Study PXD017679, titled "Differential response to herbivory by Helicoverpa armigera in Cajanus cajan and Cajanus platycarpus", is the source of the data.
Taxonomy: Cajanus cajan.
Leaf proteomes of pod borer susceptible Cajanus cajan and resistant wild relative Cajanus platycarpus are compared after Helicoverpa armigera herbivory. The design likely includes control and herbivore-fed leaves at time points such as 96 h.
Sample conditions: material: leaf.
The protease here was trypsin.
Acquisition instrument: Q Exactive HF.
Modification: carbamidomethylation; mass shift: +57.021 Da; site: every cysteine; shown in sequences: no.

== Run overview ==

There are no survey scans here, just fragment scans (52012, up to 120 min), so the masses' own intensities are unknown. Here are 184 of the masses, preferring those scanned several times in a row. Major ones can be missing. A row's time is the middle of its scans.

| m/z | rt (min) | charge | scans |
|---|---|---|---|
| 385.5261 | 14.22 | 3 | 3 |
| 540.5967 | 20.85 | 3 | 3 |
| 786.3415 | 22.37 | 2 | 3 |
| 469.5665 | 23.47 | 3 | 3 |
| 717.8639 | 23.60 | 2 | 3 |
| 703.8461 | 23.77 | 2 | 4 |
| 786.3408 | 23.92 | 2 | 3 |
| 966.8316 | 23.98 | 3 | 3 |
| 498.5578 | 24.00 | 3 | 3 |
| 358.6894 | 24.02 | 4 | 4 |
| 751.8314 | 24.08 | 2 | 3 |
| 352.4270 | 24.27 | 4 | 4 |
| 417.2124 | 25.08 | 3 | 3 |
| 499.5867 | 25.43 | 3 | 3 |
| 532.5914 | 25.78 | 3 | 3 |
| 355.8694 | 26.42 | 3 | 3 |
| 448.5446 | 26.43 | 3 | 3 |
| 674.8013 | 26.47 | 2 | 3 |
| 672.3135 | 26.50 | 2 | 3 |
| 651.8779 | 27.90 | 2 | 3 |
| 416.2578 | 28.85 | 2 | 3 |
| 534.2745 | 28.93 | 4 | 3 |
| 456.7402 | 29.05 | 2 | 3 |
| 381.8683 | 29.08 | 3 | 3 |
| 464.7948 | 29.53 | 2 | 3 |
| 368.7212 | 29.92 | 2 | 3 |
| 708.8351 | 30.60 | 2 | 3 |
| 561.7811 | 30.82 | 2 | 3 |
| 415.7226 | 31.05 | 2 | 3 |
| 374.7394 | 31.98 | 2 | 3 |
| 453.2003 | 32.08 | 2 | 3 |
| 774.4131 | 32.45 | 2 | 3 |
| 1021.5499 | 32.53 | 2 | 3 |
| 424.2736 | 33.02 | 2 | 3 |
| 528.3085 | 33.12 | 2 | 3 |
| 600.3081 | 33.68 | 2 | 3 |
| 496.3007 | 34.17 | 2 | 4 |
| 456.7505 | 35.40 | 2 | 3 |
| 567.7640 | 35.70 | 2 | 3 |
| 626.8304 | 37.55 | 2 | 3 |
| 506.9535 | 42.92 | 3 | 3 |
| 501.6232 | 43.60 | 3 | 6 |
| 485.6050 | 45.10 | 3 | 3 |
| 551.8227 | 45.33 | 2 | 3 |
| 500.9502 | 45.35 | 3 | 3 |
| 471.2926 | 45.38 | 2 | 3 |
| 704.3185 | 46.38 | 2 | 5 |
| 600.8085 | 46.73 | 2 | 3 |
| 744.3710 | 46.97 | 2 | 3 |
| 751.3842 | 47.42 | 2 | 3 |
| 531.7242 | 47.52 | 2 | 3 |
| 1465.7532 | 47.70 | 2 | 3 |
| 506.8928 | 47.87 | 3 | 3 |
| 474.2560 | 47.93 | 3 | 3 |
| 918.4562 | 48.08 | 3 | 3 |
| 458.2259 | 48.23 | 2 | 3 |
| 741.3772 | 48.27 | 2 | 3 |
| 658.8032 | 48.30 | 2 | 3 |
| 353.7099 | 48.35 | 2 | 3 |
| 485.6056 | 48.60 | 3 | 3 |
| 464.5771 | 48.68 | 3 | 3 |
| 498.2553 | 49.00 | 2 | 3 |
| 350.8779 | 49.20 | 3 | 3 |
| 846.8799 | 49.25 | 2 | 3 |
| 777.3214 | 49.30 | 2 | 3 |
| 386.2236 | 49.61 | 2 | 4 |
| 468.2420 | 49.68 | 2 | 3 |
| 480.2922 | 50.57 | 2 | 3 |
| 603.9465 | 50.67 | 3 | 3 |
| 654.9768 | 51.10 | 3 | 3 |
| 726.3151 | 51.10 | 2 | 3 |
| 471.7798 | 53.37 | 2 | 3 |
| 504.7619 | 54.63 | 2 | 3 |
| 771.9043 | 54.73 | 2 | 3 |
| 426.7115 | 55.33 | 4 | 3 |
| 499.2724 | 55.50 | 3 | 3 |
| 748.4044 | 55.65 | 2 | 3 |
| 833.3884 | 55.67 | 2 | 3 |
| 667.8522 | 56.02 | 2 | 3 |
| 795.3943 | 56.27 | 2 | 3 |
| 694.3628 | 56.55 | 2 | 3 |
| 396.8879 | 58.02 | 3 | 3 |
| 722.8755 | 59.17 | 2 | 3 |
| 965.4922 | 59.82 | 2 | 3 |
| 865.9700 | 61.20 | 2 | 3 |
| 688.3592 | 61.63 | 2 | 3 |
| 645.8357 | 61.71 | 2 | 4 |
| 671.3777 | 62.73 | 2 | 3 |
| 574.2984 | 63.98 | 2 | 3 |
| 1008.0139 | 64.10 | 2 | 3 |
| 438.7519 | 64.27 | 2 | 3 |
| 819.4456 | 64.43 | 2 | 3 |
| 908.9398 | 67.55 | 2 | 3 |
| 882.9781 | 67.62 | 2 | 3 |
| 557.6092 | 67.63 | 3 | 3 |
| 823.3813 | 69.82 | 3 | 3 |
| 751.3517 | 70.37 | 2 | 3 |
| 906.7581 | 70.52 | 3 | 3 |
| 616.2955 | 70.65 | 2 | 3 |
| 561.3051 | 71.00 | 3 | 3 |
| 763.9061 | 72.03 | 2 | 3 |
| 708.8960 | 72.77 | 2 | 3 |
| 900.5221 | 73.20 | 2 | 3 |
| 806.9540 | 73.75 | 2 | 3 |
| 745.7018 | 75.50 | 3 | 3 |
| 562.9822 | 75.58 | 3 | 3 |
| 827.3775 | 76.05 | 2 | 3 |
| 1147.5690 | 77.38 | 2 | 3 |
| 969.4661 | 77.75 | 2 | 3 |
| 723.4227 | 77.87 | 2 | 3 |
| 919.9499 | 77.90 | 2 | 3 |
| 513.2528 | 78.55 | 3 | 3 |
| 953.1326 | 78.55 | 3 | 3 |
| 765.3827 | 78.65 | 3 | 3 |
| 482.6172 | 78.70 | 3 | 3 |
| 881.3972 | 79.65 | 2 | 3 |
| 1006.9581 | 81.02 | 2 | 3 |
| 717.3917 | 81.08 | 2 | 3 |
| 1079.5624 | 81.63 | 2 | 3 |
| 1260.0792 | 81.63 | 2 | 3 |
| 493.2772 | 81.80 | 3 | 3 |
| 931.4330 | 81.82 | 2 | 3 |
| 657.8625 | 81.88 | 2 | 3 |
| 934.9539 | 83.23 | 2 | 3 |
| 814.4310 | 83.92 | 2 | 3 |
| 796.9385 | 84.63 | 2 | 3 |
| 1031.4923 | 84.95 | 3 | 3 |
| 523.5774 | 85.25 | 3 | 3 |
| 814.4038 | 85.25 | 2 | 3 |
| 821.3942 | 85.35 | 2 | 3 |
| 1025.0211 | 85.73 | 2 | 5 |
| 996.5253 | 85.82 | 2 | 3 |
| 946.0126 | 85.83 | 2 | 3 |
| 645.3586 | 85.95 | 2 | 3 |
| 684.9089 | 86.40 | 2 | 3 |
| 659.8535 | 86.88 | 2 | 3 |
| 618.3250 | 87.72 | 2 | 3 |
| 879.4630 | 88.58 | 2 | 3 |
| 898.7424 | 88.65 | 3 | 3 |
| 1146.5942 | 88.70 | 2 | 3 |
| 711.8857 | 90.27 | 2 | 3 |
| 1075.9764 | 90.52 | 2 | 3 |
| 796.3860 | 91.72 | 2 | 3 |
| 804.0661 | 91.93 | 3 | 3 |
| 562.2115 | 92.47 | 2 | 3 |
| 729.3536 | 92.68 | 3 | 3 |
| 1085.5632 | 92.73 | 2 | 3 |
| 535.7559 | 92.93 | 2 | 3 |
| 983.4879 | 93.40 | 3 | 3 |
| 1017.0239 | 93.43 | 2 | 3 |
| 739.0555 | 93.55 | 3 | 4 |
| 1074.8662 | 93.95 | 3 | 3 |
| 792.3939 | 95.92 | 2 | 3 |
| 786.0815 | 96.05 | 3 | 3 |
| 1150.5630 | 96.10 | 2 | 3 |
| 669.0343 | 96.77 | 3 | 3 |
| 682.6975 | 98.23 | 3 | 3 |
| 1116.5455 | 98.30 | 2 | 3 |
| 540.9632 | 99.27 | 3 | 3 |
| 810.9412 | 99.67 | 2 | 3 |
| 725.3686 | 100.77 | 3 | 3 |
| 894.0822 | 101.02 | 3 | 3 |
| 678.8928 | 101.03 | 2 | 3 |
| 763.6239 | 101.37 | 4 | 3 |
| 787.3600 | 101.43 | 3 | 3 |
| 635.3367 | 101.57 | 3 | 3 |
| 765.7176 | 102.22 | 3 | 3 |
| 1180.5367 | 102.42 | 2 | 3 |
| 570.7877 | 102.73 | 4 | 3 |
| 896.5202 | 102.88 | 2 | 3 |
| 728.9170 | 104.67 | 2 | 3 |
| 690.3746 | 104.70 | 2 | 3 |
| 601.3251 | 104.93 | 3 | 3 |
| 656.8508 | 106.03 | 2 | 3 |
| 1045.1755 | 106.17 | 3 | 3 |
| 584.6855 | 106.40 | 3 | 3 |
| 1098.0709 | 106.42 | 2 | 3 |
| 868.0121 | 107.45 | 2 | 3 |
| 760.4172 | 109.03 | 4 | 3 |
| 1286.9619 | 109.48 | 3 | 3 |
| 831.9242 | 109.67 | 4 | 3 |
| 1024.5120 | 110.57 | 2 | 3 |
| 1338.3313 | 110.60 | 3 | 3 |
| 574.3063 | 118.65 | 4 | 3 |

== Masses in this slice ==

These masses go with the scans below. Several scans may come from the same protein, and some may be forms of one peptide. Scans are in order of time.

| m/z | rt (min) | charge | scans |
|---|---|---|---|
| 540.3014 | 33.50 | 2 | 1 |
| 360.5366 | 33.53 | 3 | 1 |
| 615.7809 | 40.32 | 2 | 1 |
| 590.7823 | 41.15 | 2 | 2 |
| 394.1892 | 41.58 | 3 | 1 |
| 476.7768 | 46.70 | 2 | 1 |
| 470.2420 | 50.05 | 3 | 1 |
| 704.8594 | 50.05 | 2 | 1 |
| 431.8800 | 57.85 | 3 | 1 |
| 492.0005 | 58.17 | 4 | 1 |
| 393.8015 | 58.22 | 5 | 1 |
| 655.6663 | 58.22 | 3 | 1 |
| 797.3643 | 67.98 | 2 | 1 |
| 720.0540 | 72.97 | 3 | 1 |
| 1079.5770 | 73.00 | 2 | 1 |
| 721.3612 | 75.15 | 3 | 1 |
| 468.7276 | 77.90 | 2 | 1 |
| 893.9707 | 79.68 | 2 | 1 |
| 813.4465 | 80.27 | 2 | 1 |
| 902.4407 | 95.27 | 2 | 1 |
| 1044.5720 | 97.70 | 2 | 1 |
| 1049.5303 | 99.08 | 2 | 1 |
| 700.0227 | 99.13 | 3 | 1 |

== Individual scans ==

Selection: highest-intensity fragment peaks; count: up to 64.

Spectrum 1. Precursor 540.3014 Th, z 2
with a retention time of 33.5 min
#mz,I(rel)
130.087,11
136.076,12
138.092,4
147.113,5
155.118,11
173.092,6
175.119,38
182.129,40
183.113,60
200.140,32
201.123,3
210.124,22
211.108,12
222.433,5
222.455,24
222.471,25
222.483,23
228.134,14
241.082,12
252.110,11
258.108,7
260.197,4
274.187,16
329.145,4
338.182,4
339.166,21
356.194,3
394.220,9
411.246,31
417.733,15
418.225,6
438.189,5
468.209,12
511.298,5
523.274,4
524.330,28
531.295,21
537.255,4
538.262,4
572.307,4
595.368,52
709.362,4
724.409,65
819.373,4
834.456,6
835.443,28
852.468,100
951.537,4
Top hit: QVQEALHVR (almost certain, 99%)
Source protein: Serine carboxypeptidase-like 18 (KK1_030535, A0A151RYX5)
Labelled peaks: 175.119 y_1 | 274.187 y_2 | 411.246 y_3 | 524.330 y_4 | 595.368 y_5 | 724.409 y_6 | 852.468 y_7 | 951.537 y_8 | 228.134 b_2 | 356.194 b_3 | 394.220 y_3-17 | 834.456 y_7-18 | 835.443 y_7-17 | 417.733 y_7-18^2 | 418.225 y_7-17^2 | 210.124 b_2-18 | 211.108 b_2-17 | 338.182 b_3-18 | 339.166 b_3-17 | 468.209 b_4-17 | 538.262 b_5-18 | 200.140 a_2 | 531.295 prec-18^2 | 258.108 int(QE) | 329.145 int(QEA)

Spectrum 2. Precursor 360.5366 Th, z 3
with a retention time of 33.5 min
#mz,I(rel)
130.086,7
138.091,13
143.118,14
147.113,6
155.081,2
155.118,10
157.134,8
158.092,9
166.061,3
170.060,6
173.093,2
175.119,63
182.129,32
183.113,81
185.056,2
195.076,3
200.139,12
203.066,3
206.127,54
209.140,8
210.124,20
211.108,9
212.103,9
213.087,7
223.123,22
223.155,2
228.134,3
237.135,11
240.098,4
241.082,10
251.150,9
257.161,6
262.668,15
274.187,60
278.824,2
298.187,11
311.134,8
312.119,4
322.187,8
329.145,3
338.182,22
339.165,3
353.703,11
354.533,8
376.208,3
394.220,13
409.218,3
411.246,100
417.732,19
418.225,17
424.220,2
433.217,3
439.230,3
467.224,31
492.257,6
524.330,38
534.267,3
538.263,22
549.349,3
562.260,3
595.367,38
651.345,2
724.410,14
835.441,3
The same neutral mass as scan 1, in a different charge state and at about the same time. Recurring here: that scan's b_2, y_1, y_2, y_3, y_4, y_5 and y_6.
Top hit: QVQEALHVR (almost certain, 99%)
Source protein: Serine carboxypeptidase-like 18 (KK1_030535, A0A151RYX5)
Labelled peaks: 175.119 y_1 | 274.187 y_2 | 411.246 y_3 | 206.127 y_3^2 | 524.330 y_4 | 262.668 y_4^2 | 595.367 y_5 | 298.187 y_5^2 | 724.410 y_6 | 228.134 b_2 | 158.092 y_1-17 | 257.161 y_2-17 | 394.220 y_3-17 | 353.703 y_6-18^2 | 835.441 y_7-17 | 417.732 y_7-18^2 | 418.225 y_7-17^2 | 210.124 b_2-18 | 211.108 b_2-17 | 338.182 b_3-18 | 339.165 b_3-17 | 467.224 b_4-18 | 538.263 b_5-18 | 651.345 b_6-18 | 200.139 a_2 | 354.533 prec-18^3 | 209.140 int(HV-28) | 223.155 int(LH-28) | 237.135 int(HV) | 251.150 int(LH) | 311.134 int(QEA-18) | 322.187 int(ALH) | 329.145 int(QEA)

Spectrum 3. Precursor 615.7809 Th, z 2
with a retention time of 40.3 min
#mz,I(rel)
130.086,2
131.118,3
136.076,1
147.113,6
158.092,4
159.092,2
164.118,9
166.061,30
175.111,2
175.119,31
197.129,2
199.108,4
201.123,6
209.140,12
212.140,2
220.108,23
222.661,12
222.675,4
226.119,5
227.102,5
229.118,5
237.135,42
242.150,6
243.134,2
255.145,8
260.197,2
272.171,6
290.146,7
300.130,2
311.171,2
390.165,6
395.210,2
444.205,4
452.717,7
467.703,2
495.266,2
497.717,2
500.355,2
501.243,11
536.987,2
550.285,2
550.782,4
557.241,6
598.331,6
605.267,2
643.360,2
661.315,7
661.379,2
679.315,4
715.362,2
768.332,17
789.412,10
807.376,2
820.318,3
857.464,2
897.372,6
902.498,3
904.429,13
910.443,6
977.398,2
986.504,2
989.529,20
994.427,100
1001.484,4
Top hit: VHPEYWEDR (almost certain, 99%)
Source protein: beta-galactosidase (KK1_013788, A0A151SUD8)
Labelled peaks: 175.119 y_1 | 290.146 y_2 | 605.267 y_4 | 768.332 y_5 | 897.372 y_6 | 994.427 y_7 | 497.717 y_7^2 | 237.135 b_2 | 158.092 y_1-17 | 977.398 y_7-17 | 557.241 y_8-18^2 | 209.140 a_2 | 199.108 int(PE-28) | 227.102 int(PE) | 390.165 int(PEY) | 820.318 int(PEYWED) | 136.076 imm(Y) | 159.092 imm(W)

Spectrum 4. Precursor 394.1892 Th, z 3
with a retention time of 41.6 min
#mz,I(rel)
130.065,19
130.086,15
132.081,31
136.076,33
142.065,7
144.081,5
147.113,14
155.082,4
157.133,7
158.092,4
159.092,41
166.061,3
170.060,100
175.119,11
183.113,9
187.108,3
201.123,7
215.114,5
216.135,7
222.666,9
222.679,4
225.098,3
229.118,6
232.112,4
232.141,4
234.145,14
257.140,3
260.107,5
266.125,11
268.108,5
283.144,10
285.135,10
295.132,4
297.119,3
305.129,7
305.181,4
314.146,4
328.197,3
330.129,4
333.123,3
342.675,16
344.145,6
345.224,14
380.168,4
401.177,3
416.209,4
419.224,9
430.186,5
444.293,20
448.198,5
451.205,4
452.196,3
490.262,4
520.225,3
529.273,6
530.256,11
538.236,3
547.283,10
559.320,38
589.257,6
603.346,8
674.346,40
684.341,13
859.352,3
Top hit: WYFHQNASK (almost certain, 99%)
Source protein: Rieske domain-containing protein (KK1_034286, A0A151RNW1)
Labelled peaks: 147.113 y_1 | 234.145 y_2 | 305.181 y_3 | 419.224 y_4 | 547.283 y_5 | 684.341 y_6 | 342.675 y_6^2 | 416.209 y_7^2 | 130.086 y_1-17 | 216.135 y_2-18 | 529.273 y_5-18 | 530.256 y_5-17 | 859.352 b_6-17 | 314.146 int(QNA) | 380.168 int(HQN) | 401.177 int(QNAS) | 448.198 int(YFH) | 451.205 int(HQNA) | 136.076 imm(Y) | 159.092 imm(W)
Probable second peptide in the scan: LDDVIGR, 2+, precursor 394.22. Ions: 175.119 y_1 | 229.118 b_2 | 232.141 y_2 | 344.145 b_3 | 345.224 y_3 | 444.293 y_4 | 559.320 y_5 | 674.346 y_6

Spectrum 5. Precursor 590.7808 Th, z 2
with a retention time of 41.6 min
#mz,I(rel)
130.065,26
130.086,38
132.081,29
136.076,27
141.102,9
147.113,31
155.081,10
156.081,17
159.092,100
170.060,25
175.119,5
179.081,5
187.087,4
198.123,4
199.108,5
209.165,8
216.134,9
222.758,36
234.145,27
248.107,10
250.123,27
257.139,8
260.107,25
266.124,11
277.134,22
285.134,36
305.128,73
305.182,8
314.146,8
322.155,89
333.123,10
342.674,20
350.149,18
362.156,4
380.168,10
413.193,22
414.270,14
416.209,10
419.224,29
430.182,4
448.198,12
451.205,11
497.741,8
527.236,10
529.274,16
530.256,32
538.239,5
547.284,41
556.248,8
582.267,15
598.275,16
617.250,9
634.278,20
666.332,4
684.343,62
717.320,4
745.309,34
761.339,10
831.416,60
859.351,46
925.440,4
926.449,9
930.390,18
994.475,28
The same neutral mass as scan 4, in a different charge state and at about the same time. Recurring here: scan 4's y_1, y_2, y_3, y_4, y_5, y_6, y_6^2 and y_7^2.
Top hit: WYFHQNASK (almost certain, 99%)
Source protein: Rieske domain-containing protein (KK1_034286, A0A151RNW1)
Labelled peaks: 147.113 y_1 | 234.145 y_2 | 305.182 y_3 | 419.224 y_4 | 547.284 y_5 | 684.343 y_6 | 342.674 y_6^2 | 831.416 y_7 | 416.209 y_7^2 | 994.475 y_8 | 497.741 y_8^2 | 350.149 b_2 | 634.278 b_4 | 130.086 y_1-17 | 216.134 y_2-18 | 529.274 y_5-18 | 530.256 y_5-17 | 666.332 y_6-18 | 745.309 b_5-17 | 859.351 b_6-17 | 430.182 b_6-17^2 | 930.390 b_7-17 | 322.155 a_2 | 582.267 prec-17^2 | 257.139 int(FH-28) | 266.124 int(HQ) | 285.134 int(FH) | 314.146 int(QNA) | 380.168 int(HQN) | 413.193 int(FHQ) | 448.198 int(YFH) | 451.205 int(HQNA) | 527.236 int(FHQN) | 136.076 imm(Y) | 159.092 imm(W)

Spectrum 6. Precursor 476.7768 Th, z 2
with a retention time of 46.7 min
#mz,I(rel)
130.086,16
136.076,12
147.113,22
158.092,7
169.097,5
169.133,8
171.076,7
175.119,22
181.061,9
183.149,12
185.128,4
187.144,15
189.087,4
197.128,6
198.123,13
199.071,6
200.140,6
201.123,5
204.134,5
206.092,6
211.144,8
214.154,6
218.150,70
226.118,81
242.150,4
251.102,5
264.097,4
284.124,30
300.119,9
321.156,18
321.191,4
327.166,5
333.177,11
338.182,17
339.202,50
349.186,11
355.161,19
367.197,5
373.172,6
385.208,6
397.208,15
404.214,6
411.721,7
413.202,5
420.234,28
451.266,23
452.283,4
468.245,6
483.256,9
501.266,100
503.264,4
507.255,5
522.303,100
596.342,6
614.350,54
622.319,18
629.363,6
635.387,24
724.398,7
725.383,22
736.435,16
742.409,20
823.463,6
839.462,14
Top hit: IPQLPADAK (almost certain, 99%)
Source protein: Rieske domain-containing protein (KK1_034286, A0A151RNW1)
Labelled peaks: 147.113 y_1 | 218.150 y_2 | 333.177 y_3 | 404.214 y_4 | 501.266 y_5 | 614.350 y_6 | 742.409 y_7 | 839.462 y_8 | 420.234 y_8^2 | 211.144 b_2 | 339.202 b_3 | 452.283 b_4 | 130.086 y_1-17 | 200.140 y_2-18 | 201.123 y_2-17 | 483.256 y_5-18 | 596.342 y_6-18 | 724.398 y_7-18 | 725.383 y_7-17 | 411.721 y_8-17^2 | 321.191 b_3-18 | 183.149 a_2 | 169.097 int(PA) | 198.123 int(PQ-28) | 214.154 int(QL-28) | 226.118 int(PQ) | 242.150 int(QL) | 284.124 int(PAD) | 355.161 int(PADA) | 397.208 int(LPAD) | 622.319 int(PQLPAD)

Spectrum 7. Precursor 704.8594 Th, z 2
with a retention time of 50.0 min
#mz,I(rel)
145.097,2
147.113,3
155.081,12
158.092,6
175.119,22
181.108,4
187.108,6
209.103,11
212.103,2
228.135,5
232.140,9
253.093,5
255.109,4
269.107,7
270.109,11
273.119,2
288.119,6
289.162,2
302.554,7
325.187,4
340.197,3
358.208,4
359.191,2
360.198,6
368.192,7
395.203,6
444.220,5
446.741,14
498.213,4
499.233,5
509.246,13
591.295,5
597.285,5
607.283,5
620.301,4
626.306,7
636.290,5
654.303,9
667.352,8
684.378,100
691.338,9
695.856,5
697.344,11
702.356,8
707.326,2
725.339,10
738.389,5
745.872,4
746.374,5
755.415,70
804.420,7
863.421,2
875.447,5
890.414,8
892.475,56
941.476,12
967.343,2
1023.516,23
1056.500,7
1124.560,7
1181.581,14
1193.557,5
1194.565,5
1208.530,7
Top hit: GGIGTMHAPNLANR (almost certain, 99%)
Source protein: Rieske domain-containing protein (KK1_034286, A0A151RNW1)
Labelled peaks: 175.119 y_1 | 289.162 y_2 | 360.198 y_3 | 684.378 y_6 | 755.415 y_7 | 892.475 y_8 | 446.741 y_8^2 | 1023.516 y_9 | 1124.560 y_10 | 1181.581 y_11 | 591.295 y_11^2 | 228.135 b_3 | 654.303 b_7 | 725.339 b_8 | 158.092 y_1-17 | 667.352 y_6-17 | 738.389 y_7-17 | 875.447 y_8-17 | 368.192 b_5-18 | 499.233 b_6-18 | 636.290 b_7-18 | 707.326 b_8-18 | 626.306 a_7 | 697.344 a_8 | 695.856 prec-18^2 | 181.108 int(HA-28) | 209.103 int(HA) | 212.103 int(PN) | 269.107 int(MH) | 325.187 int(PNL)

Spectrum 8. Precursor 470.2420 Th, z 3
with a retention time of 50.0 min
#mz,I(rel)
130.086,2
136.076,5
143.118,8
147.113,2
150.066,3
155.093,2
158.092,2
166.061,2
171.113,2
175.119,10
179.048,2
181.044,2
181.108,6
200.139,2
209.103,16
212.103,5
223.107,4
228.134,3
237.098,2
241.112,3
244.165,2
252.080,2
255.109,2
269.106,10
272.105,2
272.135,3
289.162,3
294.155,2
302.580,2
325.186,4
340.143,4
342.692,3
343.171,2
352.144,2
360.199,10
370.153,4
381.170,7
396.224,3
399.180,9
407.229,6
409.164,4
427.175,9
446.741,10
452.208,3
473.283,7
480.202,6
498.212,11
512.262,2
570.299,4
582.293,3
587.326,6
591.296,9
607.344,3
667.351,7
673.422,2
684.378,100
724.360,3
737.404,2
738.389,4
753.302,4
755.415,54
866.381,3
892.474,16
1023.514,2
The same neutral mass as scan 7, in a different charge state and at about the same time. The peaks in common include that scan's y_2, y_3, y_6, y_7, y_8, y_8^2, y_9 and y_11^2.
Top hit: GGIGTMHAPNLANR (almost certain, 99%)
Source protein: Rieske domain-containing protein (KK1_034286, A0A151RNW1)
Labelled peaks: 175.119 y_1 | 289.162 y_2 | 360.199 y_3 | 473.283 y_4 | 587.326 y_5 | 684.378 y_6 | 342.692 y_6^2 | 755.415 y_7 | 892.474 y_8 | 446.741 y_8^2 | 1023.514 y_9 | 512.262 y_9^2 | 591.296 y_11^2 | 228.134 b_3 | 158.092 y_1-17 | 272.135 y_2-17 | 343.171 y_3-17 | 570.299 y_5-17 | 667.351 y_6-17 | 738.389 y_7-17 | 582.293 y_11-18^2 | 200.139 a_3 | 143.118 int(GI-28) | 171.113 int(GI) | 181.108 int(HA-28) | 209.103 int(HA) | 212.103 int(PN) | 241.112 int(MH-28) | 269.106 int(MH) | 325.186 int(PNL) | 340.143 int(MHA) | 352.144 int(TMH-18) | 370.153 int(TMH) | 396.224 int(APNL) | 427.175 int(GTMH)

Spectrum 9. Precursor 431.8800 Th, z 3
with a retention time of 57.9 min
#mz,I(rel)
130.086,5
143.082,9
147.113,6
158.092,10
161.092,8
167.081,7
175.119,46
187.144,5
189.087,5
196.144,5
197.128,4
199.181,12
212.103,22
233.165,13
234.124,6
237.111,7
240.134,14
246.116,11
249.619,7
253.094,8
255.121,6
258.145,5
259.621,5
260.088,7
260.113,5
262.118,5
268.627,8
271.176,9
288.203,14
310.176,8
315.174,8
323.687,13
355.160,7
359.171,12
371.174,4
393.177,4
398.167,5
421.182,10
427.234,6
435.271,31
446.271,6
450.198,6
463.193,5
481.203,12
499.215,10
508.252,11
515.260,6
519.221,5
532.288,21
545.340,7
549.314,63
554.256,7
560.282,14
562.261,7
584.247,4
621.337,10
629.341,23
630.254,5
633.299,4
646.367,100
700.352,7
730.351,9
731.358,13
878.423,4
Top hit: EKDGSMPNFLR (almost certain, 99%)
Source protein: Rieske domain-containing protein (KK1_034286, A0A151RNW1)
Labelled peaks: 175.119 y_1 | 288.203 y_2 | 435.271 y_3 | 549.314 y_4 | 646.367 y_5 | 323.687 y_5^2 | 258.145 b_2 | 158.092 y_1-17 | 271.176 y_2-17 | 532.288 y_4-17 | 629.341 y_5-17 | 315.174 y_5-17^2 | 240.134 b_2-18 | 355.160 b_3-18 | 499.215 b_5-18 | 630.254 b_6-18 | 421.182 b_8-18^2 | 212.103 int(PN) | 234.124 int(NF-28) | 260.088 int(DGS) | 262.118 int(NF) | 359.171 int(PNF)

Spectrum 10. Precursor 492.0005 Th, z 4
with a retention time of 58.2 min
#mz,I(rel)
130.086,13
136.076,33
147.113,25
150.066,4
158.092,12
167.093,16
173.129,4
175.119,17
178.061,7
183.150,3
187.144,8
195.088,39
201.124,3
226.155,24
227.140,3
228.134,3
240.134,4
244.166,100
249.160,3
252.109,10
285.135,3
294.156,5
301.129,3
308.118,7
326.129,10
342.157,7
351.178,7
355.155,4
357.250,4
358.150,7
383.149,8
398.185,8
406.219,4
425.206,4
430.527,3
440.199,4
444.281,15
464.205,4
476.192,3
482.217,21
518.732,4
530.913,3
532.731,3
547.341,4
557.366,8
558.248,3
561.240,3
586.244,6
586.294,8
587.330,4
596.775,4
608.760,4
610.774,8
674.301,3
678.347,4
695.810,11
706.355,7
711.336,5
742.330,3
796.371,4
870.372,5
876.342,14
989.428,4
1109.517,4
Top hit: VGHGMPYHFGHSTISLPK (almost certain, 99%)
Source protein: Rieske domain-containing protein (KK1_034286, A0A151RNW1)
Labelled peaks: 147.113 y_1 | 244.166 y_2 | 357.250 y_3 | 444.281 y_4 | 557.366 y_5 | 294.156 b_3 | 351.178 b_4 | 482.217 b_5 | 742.330 b_7 | 440.199 b_8^2 | 610.774 b_11^2 | 130.086 y_1-17 | 226.155 y_2-18 | 227.140 y_2-17 | 464.205 b_5-18 | 695.810 b_13-18^2 | 167.093 int(GH-28) | 173.129 int(IS-28) | 195.088 int(GH) | 201.124 int(IS) | 252.109 int(GHG) | 285.135 int(HF) | 301.129 int(YH) | 326.129 int(HGM) | 342.157 int(HFG) | 383.149 int(GHGM) | 398.185 int(PYH) | 136.076 imm(Y)

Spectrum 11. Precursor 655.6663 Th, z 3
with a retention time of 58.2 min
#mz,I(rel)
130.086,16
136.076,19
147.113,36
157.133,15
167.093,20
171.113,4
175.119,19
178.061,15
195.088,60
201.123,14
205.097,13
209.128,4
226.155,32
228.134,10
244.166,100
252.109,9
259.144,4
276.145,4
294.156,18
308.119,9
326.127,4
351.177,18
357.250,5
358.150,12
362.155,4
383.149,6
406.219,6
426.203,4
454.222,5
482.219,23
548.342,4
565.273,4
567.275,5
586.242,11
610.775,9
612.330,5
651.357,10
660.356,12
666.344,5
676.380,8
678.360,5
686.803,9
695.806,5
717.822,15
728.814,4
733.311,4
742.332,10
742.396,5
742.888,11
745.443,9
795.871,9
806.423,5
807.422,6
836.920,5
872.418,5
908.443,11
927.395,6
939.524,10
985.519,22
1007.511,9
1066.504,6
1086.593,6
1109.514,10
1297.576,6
Same neutral mass as scan 10, at another charge and at about the same time. The peaks in common include that scan's b_3, b_4, b_5, b_7, b_11^2, y_1, y_2 and y_3.
Top hit: VGHGMPYHFGHSTISLPK (almost certain, 99%)
Source protein: Rieske domain-containing protein (KK1_034286, A0A151RNW1)
Labelled peaks: 147.113 y_1 | 244.166 y_2 | 357.250 y_3 | 745.443 y_7 | 939.524 y_9 | 1086.593 y_10 | 612.330 y_11^2 | 742.396 y_13^2 | 294.156 b_3 | 351.177 b_4 | 482.219 b_5 | 742.332 b_7 | 610.775 b_11^2 | 130.086 y_1-17 | 226.155 y_2-18 | 276.145 b_3-18 | 695.806 b_13-18^2 | 795.871 b_15-18^2 | 454.222 a_5 | 252.109 int(GHG) | 326.127 int(HGM) | 383.149 int(GHGM) | 136.076 imm(Y)

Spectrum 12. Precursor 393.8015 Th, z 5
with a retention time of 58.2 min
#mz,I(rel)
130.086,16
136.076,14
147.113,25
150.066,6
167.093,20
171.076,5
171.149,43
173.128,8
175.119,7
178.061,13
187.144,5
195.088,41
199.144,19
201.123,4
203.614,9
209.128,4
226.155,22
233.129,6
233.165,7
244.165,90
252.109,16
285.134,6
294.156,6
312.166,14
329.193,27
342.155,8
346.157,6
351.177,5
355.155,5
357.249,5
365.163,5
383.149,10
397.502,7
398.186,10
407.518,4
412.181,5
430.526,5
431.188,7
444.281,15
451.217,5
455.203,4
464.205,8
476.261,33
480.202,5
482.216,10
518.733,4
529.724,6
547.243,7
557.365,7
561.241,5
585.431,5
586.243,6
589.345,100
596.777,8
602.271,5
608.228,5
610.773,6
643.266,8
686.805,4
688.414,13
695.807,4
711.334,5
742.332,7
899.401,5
Same neutral mass as scan 10, at another charge and at about the same time. Recurring here: that scan's b_5, b_7, b_11^2, y_1, y_2, y_3, y_4 and y_5.
Top hit: VGHGMPYHFGHSTISLPK (almost certain, 99%)
Source protein: Rieske domain-containing protein (KK1_034286, A0A151RNW1)
Labelled peaks: 147.113 y_1 | 244.165 y_2 | 357.249 y_3 | 444.281 y_4 | 557.365 y_5 | 294.156 b_3 | 351.177 b_4 | 482.216 b_5 | 742.332 b_7 | 610.773 b_11^2 | 407.518 b_11^3 | 130.086 y_1-17 | 226.155 y_2-18 | 464.205 b_5-18 | 695.807 b_13-18^2 | 252.109 int(GHG) | 342.155 int(HFG) | 383.149 int(GHGM) | 602.271 int(PYHFG) | 136.076 imm(Y)
Probable second peptide in the scan: VVIFPGR, 2+, precursor 394.24. Ions: 175.119 y_1 | 199.144 b_2 | 329.193 y_3 | 476.261 y_4 | 589.345 y_5 | 688.414 y_6

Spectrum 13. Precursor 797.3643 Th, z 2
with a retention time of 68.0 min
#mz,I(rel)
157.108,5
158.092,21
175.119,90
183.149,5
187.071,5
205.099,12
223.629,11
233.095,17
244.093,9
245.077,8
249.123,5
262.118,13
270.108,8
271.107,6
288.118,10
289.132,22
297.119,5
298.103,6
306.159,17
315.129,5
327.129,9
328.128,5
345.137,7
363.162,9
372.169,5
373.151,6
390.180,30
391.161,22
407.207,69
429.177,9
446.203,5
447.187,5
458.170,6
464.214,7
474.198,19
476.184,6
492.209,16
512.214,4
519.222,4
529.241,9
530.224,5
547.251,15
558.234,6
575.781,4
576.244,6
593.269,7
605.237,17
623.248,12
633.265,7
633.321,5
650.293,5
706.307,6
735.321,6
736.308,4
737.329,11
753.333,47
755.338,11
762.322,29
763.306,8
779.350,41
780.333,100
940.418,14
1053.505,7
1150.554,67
Top hit: EDAQPLCFEVTER (almost certain, 99%)
Source protein: Rieske domain-containing protein (KK1_034286, A0A151RNW1)
Labelled peaks: 175.119 y_1 | 633.321 y_5 | 940.418 y_7 | 1053.505 y_8 | 1150.554 y_9 | 575.781 y_9^2 | 245.077 b_2 | 157.108 y_1-18 | 158.092 y_1-17 | 298.103 b_3-18 | 288.118 a_3 | 315.129 int(DAQ)

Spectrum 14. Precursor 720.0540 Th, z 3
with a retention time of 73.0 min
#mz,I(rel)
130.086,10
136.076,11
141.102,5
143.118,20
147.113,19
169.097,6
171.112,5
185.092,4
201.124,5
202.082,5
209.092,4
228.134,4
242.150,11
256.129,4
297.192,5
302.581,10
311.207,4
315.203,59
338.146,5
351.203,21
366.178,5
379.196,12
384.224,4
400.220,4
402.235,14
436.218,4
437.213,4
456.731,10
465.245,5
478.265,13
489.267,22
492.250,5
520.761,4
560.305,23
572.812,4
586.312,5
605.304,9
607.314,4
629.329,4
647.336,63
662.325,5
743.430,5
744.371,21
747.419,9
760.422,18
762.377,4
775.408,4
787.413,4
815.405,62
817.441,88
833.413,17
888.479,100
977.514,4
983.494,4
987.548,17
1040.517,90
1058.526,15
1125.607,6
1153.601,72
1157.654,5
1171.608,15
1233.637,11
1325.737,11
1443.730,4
Top hit: EPAVVEHAPAGLVAGLSASSPAK (almost certain, 99%)
Source protein: Rieske domain-containing protein (KK1_034286, A0A151RNW1)
Labelled peaks: 147.113 y_1 | 315.203 y_3 | 402.235 y_4 | 489.267 y_5 | 560.305 y_6 | 647.336 y_7 | 760.422 y_8 | 817.441 y_9 | 888.479 y_10 | 987.548 y_11 | 1157.654 y_13 | 1325.737 y_15 | 762.377 b_7 | 833.413 b_8 | 1058.526 b_11 | 1171.608 b_12 | 586.312 b_12^2 | 130.086 y_1-17 | 201.124 y_2-17 | 297.192 y_3-18 | 384.224 y_4-18 | 629.329 y_7-18 | 400.220 y_9-18^2 | 209.092 b_2-18 | 379.196 b_4-18 | 478.265 b_5-18 | 607.314 b_6-18 | 744.371 b_7-18 | 815.405 b_8-18 | 456.731 b_9-18^2 | 983.494 b_10-18 | 492.250 b_10-18^2 | 1040.517 b_11-18 | 520.761 b_11-18^2 | 1153.601 b_12-18 | 141.102 int(PA-28) | 143.118 int(AV-28) | 169.097 int(PA) | 171.112 int(AV) | 185.092 int(SP) | 228.134 int(VAG) | 242.150 int(AGL) | 256.129 int(SPA) | 338.146 int(EHA) | 366.178 int(VEH) | 437.213 int(VEHA) | 465.245 int(VVEH)

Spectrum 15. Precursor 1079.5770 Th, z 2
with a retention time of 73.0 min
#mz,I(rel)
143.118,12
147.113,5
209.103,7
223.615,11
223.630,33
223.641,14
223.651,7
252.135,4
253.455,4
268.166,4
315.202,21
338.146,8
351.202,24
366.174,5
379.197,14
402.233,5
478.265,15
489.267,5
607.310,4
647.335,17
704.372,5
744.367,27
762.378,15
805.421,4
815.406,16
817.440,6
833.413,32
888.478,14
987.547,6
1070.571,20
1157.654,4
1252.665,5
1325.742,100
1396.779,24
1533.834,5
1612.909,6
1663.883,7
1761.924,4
Same neutral mass as scan 14, at another charge and at about the same time. Shared peaks include scan 14's y_4, y_5, y_7, y_9, y_10, y_11, y_13 and y_15.
Top hit: EPAVVEHAPAGLVAGLSASSPAK (almost certain, 99%)
Source protein: Rieske domain-containing protein (KK1_034286, A0A151RNW1)
Labelled peaks: 147.113 y_1 | 315.202 y_3 | 402.233 y_4 | 489.267 y_5 | 647.335 y_7 | 817.440 y_9 | 888.478 y_10 | 987.547 y_11 | 1157.654 y_13 | 1325.742 y_15 | 1396.779 y_16 | 1533.834 y_17 | 762.378 b_7 | 833.413 b_8 | 379.197 b_4-18 | 478.265 b_5-18 | 607.310 b_6-18 | 744.367 b_7-18 | 815.406 b_8-18 | 1252.665 b_13-18 | 805.421 a_8 | 1070.571 prec-18^2 | 209.103 int(HA) | 268.166 int(PAV) | 338.146 int(EHA) | 366.174 int(VEH)

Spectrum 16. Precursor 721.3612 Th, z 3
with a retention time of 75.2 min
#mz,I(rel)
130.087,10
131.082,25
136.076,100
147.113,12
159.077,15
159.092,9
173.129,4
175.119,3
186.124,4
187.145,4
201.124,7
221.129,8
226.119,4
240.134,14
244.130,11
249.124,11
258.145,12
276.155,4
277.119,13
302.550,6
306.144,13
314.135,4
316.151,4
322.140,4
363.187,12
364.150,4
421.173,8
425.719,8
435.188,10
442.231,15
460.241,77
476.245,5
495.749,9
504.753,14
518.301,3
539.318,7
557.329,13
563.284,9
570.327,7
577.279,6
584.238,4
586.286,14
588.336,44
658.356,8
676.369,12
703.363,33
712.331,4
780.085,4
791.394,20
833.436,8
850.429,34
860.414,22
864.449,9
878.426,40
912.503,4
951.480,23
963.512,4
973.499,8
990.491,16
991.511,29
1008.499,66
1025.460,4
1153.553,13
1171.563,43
Top hit: unidentified

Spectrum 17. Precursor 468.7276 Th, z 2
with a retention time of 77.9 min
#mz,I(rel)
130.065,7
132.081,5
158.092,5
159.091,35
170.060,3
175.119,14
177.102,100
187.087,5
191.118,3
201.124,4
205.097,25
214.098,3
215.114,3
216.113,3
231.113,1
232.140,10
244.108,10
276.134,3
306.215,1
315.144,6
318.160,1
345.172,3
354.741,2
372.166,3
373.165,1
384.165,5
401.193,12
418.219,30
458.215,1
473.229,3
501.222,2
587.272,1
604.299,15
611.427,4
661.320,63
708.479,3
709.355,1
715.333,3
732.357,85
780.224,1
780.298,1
Top hit: GFAGWWGR (almost certain, 99%)
Source protein: Rieske domain-containing protein (KK1_034286, A0A151RNW1)
Labelled peaks: 175.119 y_1 | 232.140 y_2 | 418.219 y_3 | 604.299 y_4 | 661.320 y_5 | 732.357 y_6 | 205.097 b_2 | 276.134 b_3 | 158.092 y_1-17 | 215.114 y_2-17 | 401.193 y_3-17 | 587.272 y_4-17 | 715.333 y_6-17 | 187.087 b_2-18 | 315.144 b_4-18 | 501.222 b_5-18 | 177.102 a_2 | 216.113 int(GW-28) | 244.108 int(GW) | 345.172 int(WW-28) | 373.165 int(WW) | 159.091 imm(W)

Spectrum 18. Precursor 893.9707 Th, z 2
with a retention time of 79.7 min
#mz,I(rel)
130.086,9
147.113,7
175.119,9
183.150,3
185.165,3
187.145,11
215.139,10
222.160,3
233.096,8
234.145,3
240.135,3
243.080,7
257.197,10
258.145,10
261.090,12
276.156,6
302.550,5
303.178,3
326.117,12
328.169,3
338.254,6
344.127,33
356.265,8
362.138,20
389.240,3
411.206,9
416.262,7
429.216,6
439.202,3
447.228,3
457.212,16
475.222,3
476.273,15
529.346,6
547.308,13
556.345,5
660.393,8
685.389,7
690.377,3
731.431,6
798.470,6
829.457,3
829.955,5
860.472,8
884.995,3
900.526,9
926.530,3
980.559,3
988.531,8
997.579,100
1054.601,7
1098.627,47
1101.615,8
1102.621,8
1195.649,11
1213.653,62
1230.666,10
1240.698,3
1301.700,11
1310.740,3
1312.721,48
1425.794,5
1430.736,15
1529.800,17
Top hit: EMTIVDTPGTNVILQR (almost certain, 99%)
Source protein: Uncharacterized protein in xynA 3'region (KK1_006845, A0A151U4F9)
Labelled peaks: 175.119 y_1 | 303.178 y_2 | 416.262 y_3 | 529.346 y_4 | 900.526 y_8 | 997.579 y_9 | 1098.627 y_10 | 1213.653 y_11 | 1312.721 y_12 | 1425.794 y_13 | 829.457 y_15^2 | 261.090 b_2 | 362.138 b_3 | 475.222 b_4 | 980.559 y_9-17 | 1195.649 y_11-18 | 243.080 b_2-18 | 344.127 b_3-18 | 457.212 b_4-18 | 233.096 a_2 | 447.228 a_4 | 187.145 int(TI-28) | 215.139 int(TI) | 829.955 y_15^2 iso1
Probable second peptide in the scan: KKVEAELQEALASLEK, 2+, precursor 893.50. Ions: 147.113 y_1 | 257.197 b_2 | 276.156 y_2 | 356.265 b_3 | 389.240 y_3 | 476.273 y_4 | 547.308 y_5 | 556.345 b_5 | 660.393 y_6 | 685.389 b_6 | 731.431 y_7 | 798.470 b_7 | 860.472 y_8 | 926.530 b_8 | 988.531 y_9 | 1101.615 y_10 | 1230.666 y_11 | 1301.700 y_12 | 1310.740 b_12 | 1430.736 y_13 | 1529.800 y_14

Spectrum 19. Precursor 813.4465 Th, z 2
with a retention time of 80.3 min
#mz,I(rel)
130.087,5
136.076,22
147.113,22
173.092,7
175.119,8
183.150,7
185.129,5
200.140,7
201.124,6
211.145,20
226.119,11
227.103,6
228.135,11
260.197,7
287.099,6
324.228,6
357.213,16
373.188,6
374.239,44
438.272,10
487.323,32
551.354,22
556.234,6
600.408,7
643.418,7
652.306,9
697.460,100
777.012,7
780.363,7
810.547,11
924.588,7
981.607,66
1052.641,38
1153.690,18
Top hit: VSDGNTAGNLPLINLK (almost certain, 99%)
Source protein: Serine carboxypeptidase-like 18 (KK1_030535, A0A151RYX5)
Labelled peaks: 147.113 y_1 | 260.197 y_2 | 374.239 y_3 | 487.323 y_4 | 600.408 y_5 | 697.460 y_6 | 810.547 y_7 | 924.588 y_8 | 981.607 y_9 | 1052.641 y_10 | 1153.690 y_11 | 130.087 y_1-17 | 357.213 y_3-17 | 556.234 b_6-18 | 173.092 int(TA) | 183.150 int(LP-28) | 200.140 int(NL-28) | 211.145 int(LP) | 228.135 int(NL) | 287.099 int(DGN) | 324.228 int(LPL) | 438.272 int(NLPL) | 551.354 int(PLINL)

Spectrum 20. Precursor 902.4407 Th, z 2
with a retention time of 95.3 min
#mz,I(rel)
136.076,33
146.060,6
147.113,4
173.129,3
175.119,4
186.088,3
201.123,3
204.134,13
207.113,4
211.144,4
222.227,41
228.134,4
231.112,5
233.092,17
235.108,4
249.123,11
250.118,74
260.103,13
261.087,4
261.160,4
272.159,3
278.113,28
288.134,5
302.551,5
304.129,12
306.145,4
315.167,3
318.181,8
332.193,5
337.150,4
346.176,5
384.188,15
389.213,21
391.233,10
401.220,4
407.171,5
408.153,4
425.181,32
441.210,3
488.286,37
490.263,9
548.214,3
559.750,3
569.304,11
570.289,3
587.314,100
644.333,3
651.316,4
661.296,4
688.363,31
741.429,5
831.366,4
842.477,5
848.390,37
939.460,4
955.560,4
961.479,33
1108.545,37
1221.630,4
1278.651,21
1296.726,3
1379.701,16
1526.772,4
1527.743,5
Top hit: NYFTGLFLCTPTGQGK (almost certain, 99%)
Source protein: Rieske domain-containing protein (KK1_034286, A0A151RNW1)
Labelled peaks: 147.113 y_1 | 204.134 y_2 | 332.193 y_3 | 389.213 y_4 | 490.263 y_5 | 587.314 y_6 | 688.363 y_7 | 848.390 y_8 | 961.479 y_9 | 1108.545 y_10 | 1221.630 y_11 | 1278.651 y_12 | 1379.701 y_13 | 1526.772 y_14 | 278.113 b_2 | 425.181 b_3 | 315.167 y_3-17 | 569.304 y_6-18 | 570.289 y_6-17 | 831.366 y_8-17 | 260.103 b_2-18 | 261.087 b_2-17 | 407.171 b_3-18 | 408.153 b_3-17 | 939.460 b_8-17 | 250.118 a_2 | 186.088 int(GQ) | 231.112 int(FT-18) | 249.123 int(FT) | 261.160 int(LF) | 272.159 int(TGL) | 288.134 int(FTG-18) | 306.145 int(FTG) | 318.181 int(GLF) | 384.188 int(PTGQ) | 441.210 int(PTGQG) | 136.076 imm(Y)

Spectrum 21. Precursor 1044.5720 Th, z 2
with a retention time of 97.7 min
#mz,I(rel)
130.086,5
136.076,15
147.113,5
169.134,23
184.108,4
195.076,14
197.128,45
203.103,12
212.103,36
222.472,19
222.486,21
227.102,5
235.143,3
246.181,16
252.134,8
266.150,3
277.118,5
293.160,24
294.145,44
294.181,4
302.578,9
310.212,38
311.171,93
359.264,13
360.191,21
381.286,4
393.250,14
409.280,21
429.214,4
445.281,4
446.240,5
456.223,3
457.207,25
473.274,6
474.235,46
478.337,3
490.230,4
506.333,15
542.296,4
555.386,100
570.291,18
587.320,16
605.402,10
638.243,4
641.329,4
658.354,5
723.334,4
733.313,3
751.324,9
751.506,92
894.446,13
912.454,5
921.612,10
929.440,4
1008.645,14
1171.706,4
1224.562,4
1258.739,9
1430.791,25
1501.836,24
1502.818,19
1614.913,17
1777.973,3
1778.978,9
Top hit: NPVYIAGDSYSGIPVPVIVK (almost certain, 99%)
Source protein: Serine carboxypeptidase-like 18 (KK1_030535, A0A151RYX5)
Labelled peaks: 147.113 y_1 | 246.181 y_2 | 359.264 y_3 | 555.386 y_5 | 751.506 y_7 | 921.612 y_9 | 1008.645 y_10 | 1171.706 y_11 | 1258.739 y_12 | 1430.791 y_14 | 1501.836 y_15 | 1614.913 y_16 | 1777.973 y_17 | 212.103 b_2 | 311.171 b_3 | 474.235 b_4 | 587.320 b_5 | 658.354 b_6 | 1224.562 b_12 | 130.086 y_1-17 | 195.076 b_2-17 | 293.160 b_3-18 | 294.145 b_3-17 | 456.223 b_4-18 | 457.207 b_4-17 | 570.291 b_5-17 | 641.329 b_6-17 | 184.108 a_2 | 446.240 a_4 | 169.134 int(PV-28) | 197.128 int(PV) | 294.181 int(PVP) | 310.212 int(IPV) | 360.191 int(PVY) | 393.250 int(PVPV) | 409.280 int(VPVI) | 473.274 int(PVYI) | 506.333 int(PVPVI) | 605.402 int(PVPVIV) | 136.076 imm(Y)

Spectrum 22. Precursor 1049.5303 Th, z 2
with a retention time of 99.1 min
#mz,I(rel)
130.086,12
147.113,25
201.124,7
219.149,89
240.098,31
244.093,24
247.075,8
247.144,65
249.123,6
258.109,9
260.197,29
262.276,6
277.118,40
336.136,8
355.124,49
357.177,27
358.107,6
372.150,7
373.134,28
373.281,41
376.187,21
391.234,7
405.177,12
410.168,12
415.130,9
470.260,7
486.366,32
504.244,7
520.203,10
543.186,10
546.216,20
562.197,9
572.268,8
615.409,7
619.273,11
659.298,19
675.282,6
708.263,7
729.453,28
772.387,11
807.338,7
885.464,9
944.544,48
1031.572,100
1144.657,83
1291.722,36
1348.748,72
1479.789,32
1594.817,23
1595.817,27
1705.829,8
Top hit: VFEQDMGFLSSQNEILLK (almost certain, 99%)
Source protein: Rieske domain-containing protein (KK1_034286, A0A151RNW1)
Labelled peaks: 147.113 y_1 | 260.197 y_2 | 373.281 y_3 | 486.366 y_4 | 615.409 y_5 | 729.453 y_6 | 944.544 y_8 | 1031.572 y_9 | 1144.657 y_10 | 1291.722 y_11 | 1348.748 y_12 | 1479.789 y_13 | 1594.817 y_14 | 247.144 b_2 | 376.187 b_3 | 504.244 b_4 | 619.273 b_5 | 807.338 b_7 | 130.086 y_1-17 | 219.149 a_2 | 201.124 int(LS) | 240.098 int(EQ-18) | 244.093 int(QD) | 247.075 int(DM) | 249.123 int(FE-28) | 258.109 int(EQ) | 277.118 int(FE) | 336.136 int(MGF) | 355.124 int(EQD-18) | 357.177 int(NEI) | 372.150 int(QNE) | 373.134 int(EQD) | 405.177 int(FEQ) | 470.260 int(NEIL) | 520.203 int(FEQD) | 1595.817 y_14 iso1

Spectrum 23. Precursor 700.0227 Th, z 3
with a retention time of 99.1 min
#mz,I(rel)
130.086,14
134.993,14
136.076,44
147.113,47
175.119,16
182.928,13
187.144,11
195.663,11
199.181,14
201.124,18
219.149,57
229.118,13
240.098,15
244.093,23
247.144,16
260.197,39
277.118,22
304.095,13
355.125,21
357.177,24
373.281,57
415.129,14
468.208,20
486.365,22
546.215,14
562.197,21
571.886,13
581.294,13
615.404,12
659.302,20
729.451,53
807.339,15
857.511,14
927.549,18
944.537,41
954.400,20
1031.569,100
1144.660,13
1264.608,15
The same neutral mass as scan 22, at another charge and at about the same time. The peaks in common include scan 22's y_2, y_3, y_4, y_5, y_6, y_8, y_9 and y_10.
Top hit: VFEQDMGFLSSQNEILLK (almost certain, 99%)
Source protein: Rieske domain-containing protein (KK1_034286, A0A151RNW1)
Labelled peaks: 147.113 y_1 | 260.197 y_2 | 373.281 y_3 | 187.144 y_3^2 | 486.365 y_4 | 615.404 y_5 | 729.451 y_6 | 857.511 y_7 | 944.537 y_8 | 1031.569 y_9 | 1144.660 y_10 | 247.144 b_2 | 807.339 b_7 | 954.400 b_8 | 130.086 y_1-17 | 219.149 a_2 | 201.124 int(LS) | 244.093 int(QD) | 277.118 int(FE) | 304.095 int(DMG) | 357.177 int(NEI)

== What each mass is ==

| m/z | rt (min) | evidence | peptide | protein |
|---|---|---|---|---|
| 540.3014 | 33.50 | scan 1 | QVQEALHVR | Serine carboxypeptidase-like 18 (A0A151RYX5) |
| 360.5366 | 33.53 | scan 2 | QVQEALHVR | Serine carboxypeptidase-like 18 (A0A151RYX5) |
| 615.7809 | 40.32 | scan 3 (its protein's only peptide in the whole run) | VHPEYWEDR | beta-galactosidase (A0A151SUD8) (rests on one peptide) |
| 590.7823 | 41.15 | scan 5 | WYFHQNASK | Rieske domain-containing protein (A0A151RNW1) |
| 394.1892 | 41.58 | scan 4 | WYFHQNASK | Rieske domain-containing protein (A0A151RNW1) |
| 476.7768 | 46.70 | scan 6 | IPQLPADAK | Rieske domain-containing protein (A0A151RNW1) |
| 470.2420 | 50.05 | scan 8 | GGIGTMHAPNLANR | Rieske domain-containing protein (A0A151RNW1) |
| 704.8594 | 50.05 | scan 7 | GGIGTMHAPNLANR | Rieske domain-containing protein (A0A151RNW1) |
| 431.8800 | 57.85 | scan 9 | EKDGSMPNFLR | Rieske domain-containing protein (A0A151RNW1) |
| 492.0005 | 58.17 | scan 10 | VGHGMPYHFGHSTISLPK | Rieske domain-containing protein (A0A151RNW1) |
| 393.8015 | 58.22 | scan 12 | VGHGMPYHFGHSTISLPK | Rieske domain-containing protein (A0A151RNW1) |
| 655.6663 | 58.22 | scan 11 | VGHGMPYHFGHSTISLPK | Rieske domain-containing protein (A0A151RNW1) |
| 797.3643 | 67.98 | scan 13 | EDAQPLCFEVTER | Rieske domain-containing protein (A0A151RNW1) |
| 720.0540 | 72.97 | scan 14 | EPAVVEHAPAGLVAGLSASSPAK | Rieske domain-containing protein (A0A151RNW1) |
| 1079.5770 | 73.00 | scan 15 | EPAVVEHAPAGLVAGLSASSPAK | Rieske domain-containing protein (A0A151RNW1) |
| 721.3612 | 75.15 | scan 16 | unknown | - |
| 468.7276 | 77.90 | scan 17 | GFAGWWGR | Rieske domain-containing protein (A0A151RNW1) |
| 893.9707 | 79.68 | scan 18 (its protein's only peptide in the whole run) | EMTIVDTPGTNVILQR | Uncharacterized protein in xynA 3'region (A0A151U4F9) (rests on one peptide) |
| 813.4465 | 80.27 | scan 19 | VSDGNTAGNLPLINLK | Serine carboxypeptidase-like 18 (A0A151RYX5) |
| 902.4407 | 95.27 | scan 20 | NYFTGLFLCTPTGQGK | Rieske domain-containing protein (A0A151RNW1) |
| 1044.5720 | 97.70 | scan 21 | NPVYIAGDSYSGIPVPVIVK | Serine carboxypeptidase-like 18 (A0A151RYX5) |
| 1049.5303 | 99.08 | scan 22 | VFEQDMGFLSSQNEILLK | Rieske domain-containing protein (A0A151RNW1) |
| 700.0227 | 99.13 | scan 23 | VFEQDMGFLSSQNEILLK | Rieske domain-containing protein (A0A151RNW1) |

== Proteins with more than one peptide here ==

- Scans 1, 2, 19 and 21: 3 peptides of Serine carboxypeptidase-like 18 (KK1_030535, A0A151RYX5). These scans cover residues 179-198, 200-215 and 351-359 of its 485 residues.
- Scans 4, 5, 6, 7, 8, 9, 10, 11, 12, 13, 14, 15, 17, 20, 22 and 23: 10 peptides of Rieske domain-containing protein (KK1_034286, A0A151RNW1). These scans cover residues 163-171, 256-268, 272-290, 311-326, 348-374 and 403-457 of its 537 residues.